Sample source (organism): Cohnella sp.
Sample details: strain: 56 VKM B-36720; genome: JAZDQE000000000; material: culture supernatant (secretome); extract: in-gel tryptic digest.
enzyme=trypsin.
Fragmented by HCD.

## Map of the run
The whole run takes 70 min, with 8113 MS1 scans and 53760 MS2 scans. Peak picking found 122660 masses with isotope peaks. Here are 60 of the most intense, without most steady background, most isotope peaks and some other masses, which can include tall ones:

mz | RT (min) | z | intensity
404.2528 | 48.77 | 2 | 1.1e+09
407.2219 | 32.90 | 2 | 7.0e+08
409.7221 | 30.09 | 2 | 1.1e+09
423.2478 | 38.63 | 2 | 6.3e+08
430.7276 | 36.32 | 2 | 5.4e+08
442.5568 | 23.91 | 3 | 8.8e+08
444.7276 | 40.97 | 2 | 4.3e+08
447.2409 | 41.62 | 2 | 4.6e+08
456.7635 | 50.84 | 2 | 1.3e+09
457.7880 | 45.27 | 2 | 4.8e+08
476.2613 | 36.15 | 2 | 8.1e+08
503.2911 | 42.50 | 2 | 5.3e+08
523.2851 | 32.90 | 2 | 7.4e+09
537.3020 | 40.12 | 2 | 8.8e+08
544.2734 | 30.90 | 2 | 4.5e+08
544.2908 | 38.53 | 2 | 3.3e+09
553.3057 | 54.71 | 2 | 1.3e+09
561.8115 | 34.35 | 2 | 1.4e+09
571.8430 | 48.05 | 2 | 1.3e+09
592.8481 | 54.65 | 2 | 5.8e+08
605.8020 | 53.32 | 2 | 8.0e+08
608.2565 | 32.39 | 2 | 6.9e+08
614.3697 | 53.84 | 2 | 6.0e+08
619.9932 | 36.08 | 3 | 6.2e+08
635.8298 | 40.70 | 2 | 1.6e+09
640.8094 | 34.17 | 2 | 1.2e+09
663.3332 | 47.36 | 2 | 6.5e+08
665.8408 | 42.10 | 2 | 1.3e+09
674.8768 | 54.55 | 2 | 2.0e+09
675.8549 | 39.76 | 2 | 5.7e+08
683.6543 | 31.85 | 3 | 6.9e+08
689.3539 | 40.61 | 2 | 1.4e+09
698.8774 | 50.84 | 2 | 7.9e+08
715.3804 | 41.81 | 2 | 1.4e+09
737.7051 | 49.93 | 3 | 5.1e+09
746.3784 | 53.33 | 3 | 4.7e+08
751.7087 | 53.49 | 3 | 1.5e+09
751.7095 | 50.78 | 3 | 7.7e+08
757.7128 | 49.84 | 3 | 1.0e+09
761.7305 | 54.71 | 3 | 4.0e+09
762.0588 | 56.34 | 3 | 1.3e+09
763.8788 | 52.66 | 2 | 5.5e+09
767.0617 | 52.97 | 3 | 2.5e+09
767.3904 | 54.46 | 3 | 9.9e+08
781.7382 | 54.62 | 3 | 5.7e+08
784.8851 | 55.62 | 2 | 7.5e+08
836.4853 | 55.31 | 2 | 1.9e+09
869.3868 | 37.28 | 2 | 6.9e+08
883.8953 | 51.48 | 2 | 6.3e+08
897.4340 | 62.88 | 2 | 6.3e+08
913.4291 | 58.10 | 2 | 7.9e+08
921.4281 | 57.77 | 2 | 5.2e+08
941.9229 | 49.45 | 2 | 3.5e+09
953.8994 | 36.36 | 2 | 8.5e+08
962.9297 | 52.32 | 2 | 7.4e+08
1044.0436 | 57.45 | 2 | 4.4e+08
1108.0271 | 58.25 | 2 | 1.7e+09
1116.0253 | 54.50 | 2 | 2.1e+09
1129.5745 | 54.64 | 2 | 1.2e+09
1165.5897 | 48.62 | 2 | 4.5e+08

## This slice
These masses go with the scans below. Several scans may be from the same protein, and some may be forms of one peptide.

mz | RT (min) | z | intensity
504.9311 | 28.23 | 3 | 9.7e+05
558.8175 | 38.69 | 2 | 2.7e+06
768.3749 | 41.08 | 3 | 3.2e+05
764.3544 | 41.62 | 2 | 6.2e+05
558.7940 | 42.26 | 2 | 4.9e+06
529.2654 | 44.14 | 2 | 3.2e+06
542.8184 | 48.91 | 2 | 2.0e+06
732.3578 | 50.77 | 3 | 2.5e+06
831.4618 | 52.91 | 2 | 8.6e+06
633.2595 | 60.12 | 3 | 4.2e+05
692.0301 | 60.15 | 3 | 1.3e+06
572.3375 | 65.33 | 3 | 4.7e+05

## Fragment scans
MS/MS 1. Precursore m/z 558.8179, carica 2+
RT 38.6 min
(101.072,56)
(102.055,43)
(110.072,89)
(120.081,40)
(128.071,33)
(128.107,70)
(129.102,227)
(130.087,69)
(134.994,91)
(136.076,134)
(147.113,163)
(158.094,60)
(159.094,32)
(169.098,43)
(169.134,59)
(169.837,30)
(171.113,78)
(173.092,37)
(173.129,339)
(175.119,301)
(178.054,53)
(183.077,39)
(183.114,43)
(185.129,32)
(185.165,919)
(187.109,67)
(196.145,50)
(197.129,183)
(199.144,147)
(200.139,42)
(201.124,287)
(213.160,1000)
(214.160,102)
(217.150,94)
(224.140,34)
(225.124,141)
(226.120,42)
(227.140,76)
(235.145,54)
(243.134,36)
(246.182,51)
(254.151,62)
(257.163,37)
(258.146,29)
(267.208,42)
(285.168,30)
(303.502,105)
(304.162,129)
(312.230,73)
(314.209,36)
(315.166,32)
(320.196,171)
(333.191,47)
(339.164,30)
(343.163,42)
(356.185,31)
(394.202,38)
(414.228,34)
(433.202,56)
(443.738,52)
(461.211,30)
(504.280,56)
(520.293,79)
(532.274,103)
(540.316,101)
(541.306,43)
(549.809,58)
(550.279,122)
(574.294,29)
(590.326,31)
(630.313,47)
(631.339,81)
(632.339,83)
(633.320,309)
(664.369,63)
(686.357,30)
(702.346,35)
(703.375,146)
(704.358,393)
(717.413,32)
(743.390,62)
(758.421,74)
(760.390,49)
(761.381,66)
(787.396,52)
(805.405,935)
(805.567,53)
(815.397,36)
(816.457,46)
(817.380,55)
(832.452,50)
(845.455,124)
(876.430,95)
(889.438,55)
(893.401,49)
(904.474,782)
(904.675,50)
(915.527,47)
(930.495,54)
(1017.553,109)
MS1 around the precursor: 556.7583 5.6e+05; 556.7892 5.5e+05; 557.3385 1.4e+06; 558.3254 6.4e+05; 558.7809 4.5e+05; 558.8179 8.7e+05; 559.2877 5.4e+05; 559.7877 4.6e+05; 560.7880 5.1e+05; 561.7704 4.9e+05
What it could be:
  VLVTATVEER [99%]
Identified fragments: 102.055 -> imm. E | 158.094 -> y(1)-NH3+ | 173.092 -> int. TA | 173.129 -> int. VT-CO | 175.119 -> y(1)+ | 183.114 -> int. VT-H2O | 185.165 -> a(2)+ | 201.124 -> int. VT | 213.160 -> b(2)+ | 304.162 -> y(2)+ | 312.230 -> b(3)+ | 314.209 -> int. LVT | 394.202 -> y(7)-H2O++ | 433.202 -> y(3)+ | 443.738 -> y(8)-H2O++ | 532.274 -> y(4)+ | 549.809 -> precursor-H2O++ | 633.320 -> y(5)+ | 704.358 -> y(6)+ | 787.396 -> y(7)-H2O+ | 805.405 -> y(7)+ | 904.474 -> y(8)+ | 1017.553 -> y(9)+

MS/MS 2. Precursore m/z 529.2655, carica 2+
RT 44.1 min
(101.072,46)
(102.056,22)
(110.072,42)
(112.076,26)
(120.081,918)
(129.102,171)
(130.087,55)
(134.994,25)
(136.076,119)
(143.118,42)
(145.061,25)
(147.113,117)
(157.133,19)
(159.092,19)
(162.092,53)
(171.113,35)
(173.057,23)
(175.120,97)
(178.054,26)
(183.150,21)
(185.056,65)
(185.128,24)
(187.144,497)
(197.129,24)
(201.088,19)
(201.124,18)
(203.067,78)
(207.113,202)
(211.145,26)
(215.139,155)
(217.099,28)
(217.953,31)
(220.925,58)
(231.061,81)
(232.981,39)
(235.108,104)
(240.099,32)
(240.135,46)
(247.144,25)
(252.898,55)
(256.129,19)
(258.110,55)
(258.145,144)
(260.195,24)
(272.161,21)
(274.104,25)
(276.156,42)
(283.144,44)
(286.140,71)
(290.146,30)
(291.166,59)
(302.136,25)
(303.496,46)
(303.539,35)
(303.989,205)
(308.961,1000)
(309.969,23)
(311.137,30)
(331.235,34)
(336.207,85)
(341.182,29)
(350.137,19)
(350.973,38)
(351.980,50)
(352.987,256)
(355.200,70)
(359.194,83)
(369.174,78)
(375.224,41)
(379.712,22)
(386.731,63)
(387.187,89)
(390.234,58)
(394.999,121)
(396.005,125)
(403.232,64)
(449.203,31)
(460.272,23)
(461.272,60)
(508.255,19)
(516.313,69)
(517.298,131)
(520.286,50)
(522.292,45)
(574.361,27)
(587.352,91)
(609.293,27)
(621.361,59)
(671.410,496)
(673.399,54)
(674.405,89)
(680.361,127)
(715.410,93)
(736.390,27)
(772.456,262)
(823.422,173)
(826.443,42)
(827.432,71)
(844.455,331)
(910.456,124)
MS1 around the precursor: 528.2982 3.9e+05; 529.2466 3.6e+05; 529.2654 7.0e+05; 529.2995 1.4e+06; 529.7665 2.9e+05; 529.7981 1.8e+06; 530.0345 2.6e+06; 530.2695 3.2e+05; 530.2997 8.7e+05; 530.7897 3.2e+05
What it could be:
  FSSDVFVEK [99%]
Identified fragments: 102.056 -> imm. E | 120.081 -> imm. F | 129.102 -> y(1)-H2O+ | 130.087 -> y(1)-NH3+ | 147.113 -> y(1)+ | 207.113 -> a(2)+ | 217.099 -> b(2)-H2O+ | 235.108 -> b(2)+ | 258.145 -> y(2)-H2O+ | 276.156 -> y(2)+ | 302.136 -> int. SDV | 375.224 -> y(3)+ | 449.203 -> int. SDVF | 522.292 -> y(4)+ | 621.361 -> y(5)+ | 736.390 -> y(6)+ | 823.422 -> y(7)+ | 910.456 -> y(8)+
Looks chimeric with: TIEQAIIDR [z=2] - 175.120 -> y(1)+ | 215.139 -> b(2)+ | 290.146 -> y(2)+ | 403.232 -> y(3)+ | 516.313 -> y(4)+ | 587.352 -> y(5)+ | 715.410 -> y(6)+ | 844.455 -> y(7)+

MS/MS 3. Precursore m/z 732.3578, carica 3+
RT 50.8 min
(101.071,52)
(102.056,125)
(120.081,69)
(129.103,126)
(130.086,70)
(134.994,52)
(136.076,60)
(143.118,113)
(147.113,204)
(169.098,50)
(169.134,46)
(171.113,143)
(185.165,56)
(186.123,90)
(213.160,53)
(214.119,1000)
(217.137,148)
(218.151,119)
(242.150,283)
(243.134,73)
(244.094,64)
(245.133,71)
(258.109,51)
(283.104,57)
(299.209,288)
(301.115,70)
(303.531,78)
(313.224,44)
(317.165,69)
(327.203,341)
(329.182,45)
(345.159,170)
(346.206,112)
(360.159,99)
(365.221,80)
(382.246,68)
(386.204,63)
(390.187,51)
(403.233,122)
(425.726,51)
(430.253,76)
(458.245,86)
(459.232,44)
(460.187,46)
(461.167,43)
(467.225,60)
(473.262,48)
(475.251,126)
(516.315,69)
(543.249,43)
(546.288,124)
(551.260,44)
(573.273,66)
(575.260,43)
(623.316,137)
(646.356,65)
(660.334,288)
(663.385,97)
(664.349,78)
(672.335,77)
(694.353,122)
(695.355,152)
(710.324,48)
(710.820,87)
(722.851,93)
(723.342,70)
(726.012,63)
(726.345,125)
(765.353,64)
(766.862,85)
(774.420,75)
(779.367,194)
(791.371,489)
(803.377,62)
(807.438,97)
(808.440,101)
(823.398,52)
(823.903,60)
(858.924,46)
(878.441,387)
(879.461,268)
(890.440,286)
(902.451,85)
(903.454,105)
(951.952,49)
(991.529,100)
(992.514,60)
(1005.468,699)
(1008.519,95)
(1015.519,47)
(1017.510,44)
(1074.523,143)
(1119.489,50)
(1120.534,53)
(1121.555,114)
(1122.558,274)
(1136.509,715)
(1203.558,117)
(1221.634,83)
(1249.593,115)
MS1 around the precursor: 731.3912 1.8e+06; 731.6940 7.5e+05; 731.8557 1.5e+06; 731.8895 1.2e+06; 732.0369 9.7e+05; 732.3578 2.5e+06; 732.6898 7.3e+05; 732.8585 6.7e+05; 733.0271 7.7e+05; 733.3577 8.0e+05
What it could be: no reliable match

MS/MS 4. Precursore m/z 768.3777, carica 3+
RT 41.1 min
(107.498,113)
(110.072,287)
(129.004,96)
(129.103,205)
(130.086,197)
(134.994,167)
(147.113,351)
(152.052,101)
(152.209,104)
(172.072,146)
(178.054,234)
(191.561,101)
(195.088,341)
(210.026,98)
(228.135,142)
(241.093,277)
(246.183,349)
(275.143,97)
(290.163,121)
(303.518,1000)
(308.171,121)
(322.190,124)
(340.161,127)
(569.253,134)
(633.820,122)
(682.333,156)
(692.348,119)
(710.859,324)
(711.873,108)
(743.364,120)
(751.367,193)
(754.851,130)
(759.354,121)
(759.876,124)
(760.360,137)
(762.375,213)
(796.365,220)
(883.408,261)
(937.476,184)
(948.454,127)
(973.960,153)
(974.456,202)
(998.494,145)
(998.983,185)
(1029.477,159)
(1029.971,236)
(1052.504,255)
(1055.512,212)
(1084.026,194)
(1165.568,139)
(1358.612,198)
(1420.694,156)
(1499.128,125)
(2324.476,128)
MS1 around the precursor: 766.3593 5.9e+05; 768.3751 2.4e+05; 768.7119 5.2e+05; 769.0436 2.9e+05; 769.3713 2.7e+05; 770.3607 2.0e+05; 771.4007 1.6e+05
What it could be:
  HGITC[+57.0215]LNSPGTIDADYRGEVK [99%]
Identified fragments: 110.072 -> imm. H | 129.103 -> y(1)-H2O+ | 130.086 -> y(1)-NH3+ | 147.113 -> y(1)+ | 195.088 -> b(2)+ | 228.135 -> int. LN | 246.183 -> y(2)+ | 290.163 -> b(3)-H2O+ | 308.171 -> b(3)+ | 569.253 -> b(5)+ | 633.820 -> y(11)++ | 682.333 -> b(6)+ | 710.859 -> y(13)++ | 762.375 -> precursor-H2O+++ | 796.365 -> b(7)+ | 883.408 -> b(8)+ | 937.476 -> y(8)+ | 998.494 -> y(18)++ | 1029.477 -> b(19)++ | 1029.971 -> b(19)++ isotope | 1052.504 -> y(9)+ | 1165.568 -> y(10)+ | 1420.694 -> y(13)+

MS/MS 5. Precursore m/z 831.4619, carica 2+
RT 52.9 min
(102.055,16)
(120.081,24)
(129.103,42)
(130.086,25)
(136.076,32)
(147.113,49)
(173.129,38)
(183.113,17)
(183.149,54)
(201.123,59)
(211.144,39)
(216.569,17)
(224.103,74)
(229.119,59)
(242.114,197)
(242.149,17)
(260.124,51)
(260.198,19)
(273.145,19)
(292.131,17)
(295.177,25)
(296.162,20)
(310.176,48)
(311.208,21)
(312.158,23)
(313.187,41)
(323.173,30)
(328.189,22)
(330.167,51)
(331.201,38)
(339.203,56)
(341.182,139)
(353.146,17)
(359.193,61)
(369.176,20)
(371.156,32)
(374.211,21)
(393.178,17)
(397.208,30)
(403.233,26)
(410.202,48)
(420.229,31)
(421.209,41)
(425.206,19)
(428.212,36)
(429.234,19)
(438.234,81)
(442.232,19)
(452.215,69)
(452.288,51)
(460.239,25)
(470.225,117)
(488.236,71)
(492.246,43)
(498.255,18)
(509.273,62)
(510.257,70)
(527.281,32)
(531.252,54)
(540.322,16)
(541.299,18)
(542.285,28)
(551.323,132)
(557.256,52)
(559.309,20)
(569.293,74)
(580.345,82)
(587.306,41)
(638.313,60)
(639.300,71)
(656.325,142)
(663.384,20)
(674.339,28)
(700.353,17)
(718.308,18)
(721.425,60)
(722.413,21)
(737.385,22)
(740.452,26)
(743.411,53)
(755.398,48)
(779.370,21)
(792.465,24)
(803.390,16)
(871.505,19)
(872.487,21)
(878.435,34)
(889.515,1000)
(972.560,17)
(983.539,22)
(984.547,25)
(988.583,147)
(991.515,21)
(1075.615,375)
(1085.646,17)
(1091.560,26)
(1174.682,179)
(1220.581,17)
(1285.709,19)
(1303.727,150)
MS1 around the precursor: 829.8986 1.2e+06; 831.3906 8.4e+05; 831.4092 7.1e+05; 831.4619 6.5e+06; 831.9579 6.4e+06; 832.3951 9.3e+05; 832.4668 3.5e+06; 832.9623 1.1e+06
What it could be:
  GTTVEVSVPAGIIQYK [99%]
Identified fragments: 102.055 -> imm. E | 129.103 -> y(1)-H2O+ | 130.086 -> y(1)-NH3+ | 136.076 -> imm. Y | 147.113 -> y(1)+ | 173.129 -> int. TV-CO | 183.113 -> int. TV-H2O | 201.123 -> int. TV | 229.119 -> int. VE | 242.114 -> b(3)-H2O+ | 242.149 -> int. IQ | 260.124 -> b(3)+ | 292.131 -> int. QY | 310.176 -> y(2)+ | 312.158 -> int. TVE-H2O | 328.189 -> int. VEV | 330.167 -> int. TVE | 339.203 -> int. PAGI | 341.182 -> b(4)-H2O+ | 359.193 -> b(4)+ | 421.209 -> y(3)-NH3+ | 429.234 -> int. TVEV | 438.234 -> y(3)+ | 452.288 -> int. PAGII | 460.239 -> a(5)+ | 470.225 -> b(5)-H2O+ | 488.236 -> b(5)+ | 551.323 -> y(4)+ | 559.309 -> a(6)+ | 569.293 -> b(6)-H2O+ | 580.345 -> int. PAGIIQ | 587.306 -> b(6)+ | 656.325 -> b(7)-H2O+ | 674.339 -> b(7)+ | 721.425 -> y(6)+ | 755.398 -> b(8)-H2O+ | 792.465 -> y(7)+ | 872.487 -> y(8)-NH3+ | 889.515 -> y(8)+ | 988.583 -> y(9)+ | 1075.615 -> y(10)+ | 1174.682 -> y(11)+ | 1285.709 -> y(12)-H2O+ | 1303.727 -> y(12)+

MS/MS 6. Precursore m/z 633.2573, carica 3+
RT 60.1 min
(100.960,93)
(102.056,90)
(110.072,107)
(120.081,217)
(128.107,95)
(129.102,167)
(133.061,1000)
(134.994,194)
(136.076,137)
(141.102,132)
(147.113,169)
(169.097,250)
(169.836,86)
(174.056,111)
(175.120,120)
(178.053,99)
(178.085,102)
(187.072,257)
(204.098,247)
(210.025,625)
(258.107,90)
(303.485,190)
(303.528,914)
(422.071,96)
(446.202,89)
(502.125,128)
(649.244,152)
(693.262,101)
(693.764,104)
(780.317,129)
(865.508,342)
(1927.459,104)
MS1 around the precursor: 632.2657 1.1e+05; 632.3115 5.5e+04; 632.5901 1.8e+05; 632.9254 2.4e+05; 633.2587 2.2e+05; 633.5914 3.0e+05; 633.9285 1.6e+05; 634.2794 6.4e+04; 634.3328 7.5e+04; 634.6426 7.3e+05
What it could be: not identified

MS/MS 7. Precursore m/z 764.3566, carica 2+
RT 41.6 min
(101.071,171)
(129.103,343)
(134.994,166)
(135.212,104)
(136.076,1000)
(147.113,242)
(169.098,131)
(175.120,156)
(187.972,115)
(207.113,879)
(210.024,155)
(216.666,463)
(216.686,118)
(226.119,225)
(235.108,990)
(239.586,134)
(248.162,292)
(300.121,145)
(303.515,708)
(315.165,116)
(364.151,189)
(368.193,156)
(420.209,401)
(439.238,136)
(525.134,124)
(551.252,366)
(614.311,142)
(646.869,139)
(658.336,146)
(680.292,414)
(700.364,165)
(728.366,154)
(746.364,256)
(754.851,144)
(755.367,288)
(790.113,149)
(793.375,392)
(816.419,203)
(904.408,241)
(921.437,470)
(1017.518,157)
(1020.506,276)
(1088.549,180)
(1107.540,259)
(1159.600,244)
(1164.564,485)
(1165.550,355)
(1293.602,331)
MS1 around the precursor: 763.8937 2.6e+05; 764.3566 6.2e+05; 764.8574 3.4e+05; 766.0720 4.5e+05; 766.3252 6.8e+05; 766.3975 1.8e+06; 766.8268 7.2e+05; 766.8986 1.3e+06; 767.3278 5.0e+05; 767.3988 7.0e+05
What it could be:
  YAEGSVQIEMGDTK [99%]
Identified fragments: 101.071 -> imm. Q | 129.103 -> y(1)-H2O+ | 136.076 -> imm. Y | 147.113 -> y(1)+ | 207.113 -> a(2)+ | 235.108 -> b(2)+ | 248.162 -> y(2)+ | 315.165 -> int. SVQ | 364.151 -> b(3)+ | 420.209 -> y(4)+ | 551.252 -> y(5)+ | 680.292 -> y(6)+ | 793.375 -> y(7)+ | 904.408 -> y(8)-NH3+ | 921.437 -> y(8)+ | 1020.506 -> y(9)+ | 1107.540 -> y(10)+ | 1164.564 -> y(11)+ | 1293.602 -> y(12)+

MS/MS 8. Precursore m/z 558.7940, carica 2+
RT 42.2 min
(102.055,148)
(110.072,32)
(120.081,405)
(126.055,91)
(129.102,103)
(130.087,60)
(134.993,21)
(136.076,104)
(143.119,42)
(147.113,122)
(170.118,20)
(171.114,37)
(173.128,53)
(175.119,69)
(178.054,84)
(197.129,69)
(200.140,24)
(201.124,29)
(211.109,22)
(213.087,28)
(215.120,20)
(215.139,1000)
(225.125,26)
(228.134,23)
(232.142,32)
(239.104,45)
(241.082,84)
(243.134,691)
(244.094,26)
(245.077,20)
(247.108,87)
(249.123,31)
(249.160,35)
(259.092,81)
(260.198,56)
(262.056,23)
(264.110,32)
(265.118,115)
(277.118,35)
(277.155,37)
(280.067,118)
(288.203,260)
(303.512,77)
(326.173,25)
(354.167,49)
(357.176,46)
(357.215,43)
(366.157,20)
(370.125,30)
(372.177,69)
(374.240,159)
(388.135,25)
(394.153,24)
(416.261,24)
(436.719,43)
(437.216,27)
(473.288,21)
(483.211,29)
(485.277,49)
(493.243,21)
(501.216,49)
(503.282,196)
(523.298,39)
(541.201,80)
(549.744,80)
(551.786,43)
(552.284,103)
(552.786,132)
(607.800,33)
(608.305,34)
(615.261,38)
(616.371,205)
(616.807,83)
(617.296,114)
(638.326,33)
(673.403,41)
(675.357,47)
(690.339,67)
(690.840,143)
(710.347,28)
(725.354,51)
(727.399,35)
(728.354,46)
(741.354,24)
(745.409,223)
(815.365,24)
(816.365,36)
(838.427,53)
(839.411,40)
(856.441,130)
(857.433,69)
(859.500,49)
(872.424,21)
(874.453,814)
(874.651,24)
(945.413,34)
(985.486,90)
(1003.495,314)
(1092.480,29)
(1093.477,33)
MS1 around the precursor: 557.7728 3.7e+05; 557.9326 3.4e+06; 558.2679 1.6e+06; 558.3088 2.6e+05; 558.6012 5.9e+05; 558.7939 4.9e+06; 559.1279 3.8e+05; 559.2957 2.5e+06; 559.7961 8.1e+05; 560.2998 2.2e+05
What it could be:
  LEEELENLK [99%]
Identified fragments: 102.055 -> imm. E | 129.102 -> y(1)-H2O+ | 130.087 -> y(1)-NH3+ | 147.113 -> y(1)+ | 200.140 -> int. NL-CO | 215.139 -> a(2)+ | 225.125 -> b(2)-H2O+ | 228.134 -> int. NL | 241.082 -> int. EE-H2O | 243.134 -> b(2)+ | 244.094 -> int. EN | 259.092 -> int. EE | 260.198 -> y(2)+ | 354.167 -> b(3)-H2O+ | 357.176 -> int. LEN | 357.215 -> y(3)-NH3+ | 370.125 -> int. EEE-H2O | 372.177 -> b(3)+ | 374.240 -> y(3)+ | 388.135 -> int. EEE | 483.211 -> b(4)-H2O+ | 485.277 -> y(4)-H2O+ | 493.243 -> y(8)-H2O++ | 501.216 -> b(4)+ | 503.282 -> y(4)+ | 616.371 -> y(5)+ | 727.399 -> y(6)-H2O+ | 745.409 -> y(6)+ | 856.441 -> y(7)-H2O+ | 857.433 -> y(7)-NH3+ | 874.453 -> y(7)+ | 985.486 -> y(8)-H2O+ | 1003.495 -> y(8)+

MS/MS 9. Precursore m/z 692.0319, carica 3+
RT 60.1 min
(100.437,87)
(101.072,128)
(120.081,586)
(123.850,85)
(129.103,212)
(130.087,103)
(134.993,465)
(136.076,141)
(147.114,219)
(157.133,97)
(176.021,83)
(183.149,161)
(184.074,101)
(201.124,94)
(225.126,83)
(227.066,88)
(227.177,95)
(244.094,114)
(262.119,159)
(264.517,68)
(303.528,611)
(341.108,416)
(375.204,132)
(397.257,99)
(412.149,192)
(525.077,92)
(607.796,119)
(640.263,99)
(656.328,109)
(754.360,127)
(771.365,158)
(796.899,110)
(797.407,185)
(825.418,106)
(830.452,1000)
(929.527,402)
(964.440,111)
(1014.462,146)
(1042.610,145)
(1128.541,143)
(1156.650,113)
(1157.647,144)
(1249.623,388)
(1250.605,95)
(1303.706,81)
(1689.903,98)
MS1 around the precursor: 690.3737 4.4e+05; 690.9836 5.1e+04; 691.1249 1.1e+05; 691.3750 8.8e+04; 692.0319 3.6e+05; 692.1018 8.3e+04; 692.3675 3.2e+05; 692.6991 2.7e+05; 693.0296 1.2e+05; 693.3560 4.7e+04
What it could be:
  QDNAAGTLFNLVGFQTHLK [90%]
Identified fragments: 101.072 -> a(1)+ | 120.081 -> imm. F | 129.103 -> y(1)-H2O+ | 130.087 -> y(1)-NH3+ | 147.114 -> y(1)+ | 227.066 -> b(2)-NH3+ | 244.094 -> b(2)+ | 262.119 -> int. FN | 341.108 -> b(3)-NH3+ | 375.204 -> int. LFN | 397.257 -> y(3)+ | 412.149 -> b(4)-NH3+ | 640.263 -> b(7)-H2O+ | 771.365 -> b(8)+ | 830.452 -> y(7)+ | 929.527 -> y(8)+ | 1014.462 -> b(10)-H2O+ | 1042.610 -> y(9)+ | 1128.541 -> b(11)-NH3+ | 1156.650 -> y(10)+ | 1157.647 -> y(10)+ isotope | 1303.706 -> y(11)+

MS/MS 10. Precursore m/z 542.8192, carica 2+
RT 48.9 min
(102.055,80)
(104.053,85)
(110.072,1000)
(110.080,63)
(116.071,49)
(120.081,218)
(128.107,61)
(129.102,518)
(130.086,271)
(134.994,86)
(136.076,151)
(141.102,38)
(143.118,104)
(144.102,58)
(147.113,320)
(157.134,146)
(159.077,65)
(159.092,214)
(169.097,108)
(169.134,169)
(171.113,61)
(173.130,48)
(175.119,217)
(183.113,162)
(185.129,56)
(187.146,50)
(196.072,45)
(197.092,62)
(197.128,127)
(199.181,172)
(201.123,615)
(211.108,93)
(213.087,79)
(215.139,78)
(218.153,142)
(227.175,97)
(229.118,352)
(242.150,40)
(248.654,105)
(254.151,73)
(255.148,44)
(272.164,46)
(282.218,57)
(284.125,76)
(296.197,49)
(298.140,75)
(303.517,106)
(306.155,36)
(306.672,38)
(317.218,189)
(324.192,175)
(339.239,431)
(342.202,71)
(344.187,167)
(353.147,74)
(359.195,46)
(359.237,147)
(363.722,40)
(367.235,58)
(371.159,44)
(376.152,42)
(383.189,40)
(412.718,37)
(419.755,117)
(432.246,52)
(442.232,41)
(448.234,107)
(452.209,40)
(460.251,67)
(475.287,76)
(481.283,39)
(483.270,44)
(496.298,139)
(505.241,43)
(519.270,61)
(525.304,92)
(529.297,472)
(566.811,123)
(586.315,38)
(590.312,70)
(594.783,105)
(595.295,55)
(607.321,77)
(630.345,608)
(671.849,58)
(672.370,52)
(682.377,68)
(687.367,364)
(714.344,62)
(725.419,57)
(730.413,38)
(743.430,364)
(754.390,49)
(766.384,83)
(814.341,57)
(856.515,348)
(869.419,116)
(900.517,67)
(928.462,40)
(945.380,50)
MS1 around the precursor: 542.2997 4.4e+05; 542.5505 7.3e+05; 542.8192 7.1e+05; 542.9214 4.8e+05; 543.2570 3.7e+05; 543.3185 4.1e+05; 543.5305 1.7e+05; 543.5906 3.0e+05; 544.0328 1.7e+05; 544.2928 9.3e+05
What it could be:
  EVLLTPDGLK [99%]
Identified fragments: 102.055 -> a(1)+ | 129.102 -> y(1)-H2O+ | 130.086 -> y(1)-NH3+ | 147.113 -> y(1)+ | 201.123 -> a(2)+ | 211.108 -> b(2)-H2O+ | 229.118 -> b(2)+ | 306.672 -> y(6)-H2O++ | 317.218 -> y(3)+ | 324.192 -> b(3)-H2O+ | 342.202 -> b(3)+ | 371.159 -> int. TPDG | 419.755 -> y(8)-H2O++ | 432.246 -> y(4)+ | 529.297 -> y(5)+ | 630.345 -> y(6)+ | 725.419 -> y(7)-H2O+ | 743.430 -> y(7)+ | 856.515 -> y(8)+

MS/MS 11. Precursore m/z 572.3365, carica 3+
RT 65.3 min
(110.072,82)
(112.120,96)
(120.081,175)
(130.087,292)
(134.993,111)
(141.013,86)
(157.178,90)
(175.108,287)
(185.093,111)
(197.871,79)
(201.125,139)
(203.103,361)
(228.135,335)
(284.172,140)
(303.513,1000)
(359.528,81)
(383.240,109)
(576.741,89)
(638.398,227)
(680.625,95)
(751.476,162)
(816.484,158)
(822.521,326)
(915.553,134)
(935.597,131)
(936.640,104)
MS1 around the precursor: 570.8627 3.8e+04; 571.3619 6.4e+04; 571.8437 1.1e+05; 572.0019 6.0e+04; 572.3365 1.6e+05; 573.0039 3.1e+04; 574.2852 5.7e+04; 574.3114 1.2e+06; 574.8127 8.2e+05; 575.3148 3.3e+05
What it could be:
  TTSITGAFIALALAVHK via the M+1 peak [90%]
Identified fragments: 110.072 -> imm. H | 120.081 -> imm. F | 130.087 -> y(1)-NH3+ | 175.108 -> a(2)+ | 185.093 -> b(2)-H2O+ | 201.125 -> int. SI | 203.103 -> b(2)+ | 284.172 -> y(2)+ | 383.240 -> y(3)+ | 638.398 -> y(6)+ | 751.476 -> y(7)+ | 822.521 -> y(8)+ | 935.597 -> y(9)+

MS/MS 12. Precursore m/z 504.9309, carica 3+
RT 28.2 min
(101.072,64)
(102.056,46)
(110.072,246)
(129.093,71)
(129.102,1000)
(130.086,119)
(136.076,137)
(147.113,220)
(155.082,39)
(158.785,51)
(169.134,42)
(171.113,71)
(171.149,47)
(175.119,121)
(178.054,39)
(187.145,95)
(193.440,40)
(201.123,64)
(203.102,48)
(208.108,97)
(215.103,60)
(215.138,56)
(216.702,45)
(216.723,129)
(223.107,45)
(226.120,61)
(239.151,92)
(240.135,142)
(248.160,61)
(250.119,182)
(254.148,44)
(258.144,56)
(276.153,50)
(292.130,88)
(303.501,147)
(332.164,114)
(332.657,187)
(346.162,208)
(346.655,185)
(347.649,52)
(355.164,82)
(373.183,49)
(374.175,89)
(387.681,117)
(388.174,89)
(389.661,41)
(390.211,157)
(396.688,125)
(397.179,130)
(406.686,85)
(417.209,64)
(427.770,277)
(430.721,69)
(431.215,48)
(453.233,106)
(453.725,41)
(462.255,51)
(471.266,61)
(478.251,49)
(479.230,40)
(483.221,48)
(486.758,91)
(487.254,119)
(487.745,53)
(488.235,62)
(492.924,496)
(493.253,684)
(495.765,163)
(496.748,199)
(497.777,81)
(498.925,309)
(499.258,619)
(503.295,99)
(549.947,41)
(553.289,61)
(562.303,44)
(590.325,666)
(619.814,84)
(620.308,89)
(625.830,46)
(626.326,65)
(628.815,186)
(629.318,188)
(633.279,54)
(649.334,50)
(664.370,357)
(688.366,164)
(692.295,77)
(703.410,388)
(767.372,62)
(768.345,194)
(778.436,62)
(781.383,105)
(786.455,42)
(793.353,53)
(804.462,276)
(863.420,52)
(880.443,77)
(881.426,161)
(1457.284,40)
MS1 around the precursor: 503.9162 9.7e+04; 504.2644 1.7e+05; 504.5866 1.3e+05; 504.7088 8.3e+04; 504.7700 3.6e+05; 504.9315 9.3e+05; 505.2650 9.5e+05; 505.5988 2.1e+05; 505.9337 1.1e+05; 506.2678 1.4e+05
What it could be:
  QKDEAHTLSIQSR [99%]
Identified fragments: 101.072 -> a(1)+ | 102.056 -> imm. E | 110.072 -> imm. H | 175.119 -> y(1)+ | 239.151 -> b(2)-H2O+ | 240.135 -> b(2)-NH3+ | 346.162 -> b(6)-H2O++ | 346.655 -> b(6)-NH3++ | 355.164 -> b(6)++ | 373.183 -> y(3)-NH3+ | 390.211 -> y(3)+ | 396.688 -> b(7)-H2O++ | 397.179 -> b(7)-NH3++ | 453.233 -> b(8)-H2O++ | 453.725 -> b(8)-NH3++ | 462.255 -> y(8)-H2O++ | 471.266 -> y(8)++ | 483.221 -> b(4)-H2O+ | 496.748 -> b(9)-H2O++ | 497.777 -> y(9)-H2O++ | 498.925 -> precursor-H2O+++ | 499.258 -> precursor-NH3+++ | 503.295 -> y(4)+ | 553.289 -> b(10)-H2O++ | 562.303 -> y(10)-H2O++ | 590.325 -> y(5)+ | 619.814 -> y(11)-H2O++ | 620.308 -> y(11)-NH3++ | 626.326 -> b(11)++ | 628.815 -> y(11)++ | 629.318 -> y(11)++ isotope | 692.295 -> b(6)-NH3+ | 703.410 -> y(6)+ | 786.455 -> y(7)-H2O+ | 793.353 -> b(7)-NH3+ | 804.462 -> y(7)+

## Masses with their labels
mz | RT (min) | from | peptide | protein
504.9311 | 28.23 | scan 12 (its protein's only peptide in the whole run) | QKDEAHTLSIQSR | Uncharacterized protein (A0ABT6TL46) (rests on one peptide)
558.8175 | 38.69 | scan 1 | VLVTATVEER | rph
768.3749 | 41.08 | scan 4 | HGITC[+57.0215]LNSPGTIDADYRGEVK | dut
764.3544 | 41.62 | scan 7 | YAEGSVQIEMGDTK | rph
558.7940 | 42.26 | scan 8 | LEEELENLK | greA
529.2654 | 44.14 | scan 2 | FSSDVFVEK | Phosphocarrier protein HPr (A0ABT6TPN5)
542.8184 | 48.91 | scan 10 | EVLLTPDGLK | greA
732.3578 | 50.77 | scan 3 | unassigned | -
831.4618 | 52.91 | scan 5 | GTTVEVSVPAGIIQYK | greA
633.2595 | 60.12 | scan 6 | unassigned | -
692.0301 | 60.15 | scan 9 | QDNAAGTLFNLVGFQTHLK | trmFO
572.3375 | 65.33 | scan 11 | TTSITGAFIALALAVHK via the M+1 peak | rph

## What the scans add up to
- Scans 1, 7 and 11: 3 peptides of Ribonuclease PH (rph, A0ABT6TDC4, Cohnella hashimotonis). These scans cover residues 23-46 and 127-143 of its 248 residues.
- Scans 5, 8 and 10: 3 peptides of Transcription elongation factor GreA (greA, A0ABT6TT08, Cohnella hashimotonis). These scans cover residues 5-14, 16-24 and 137-152 of its 158 residues.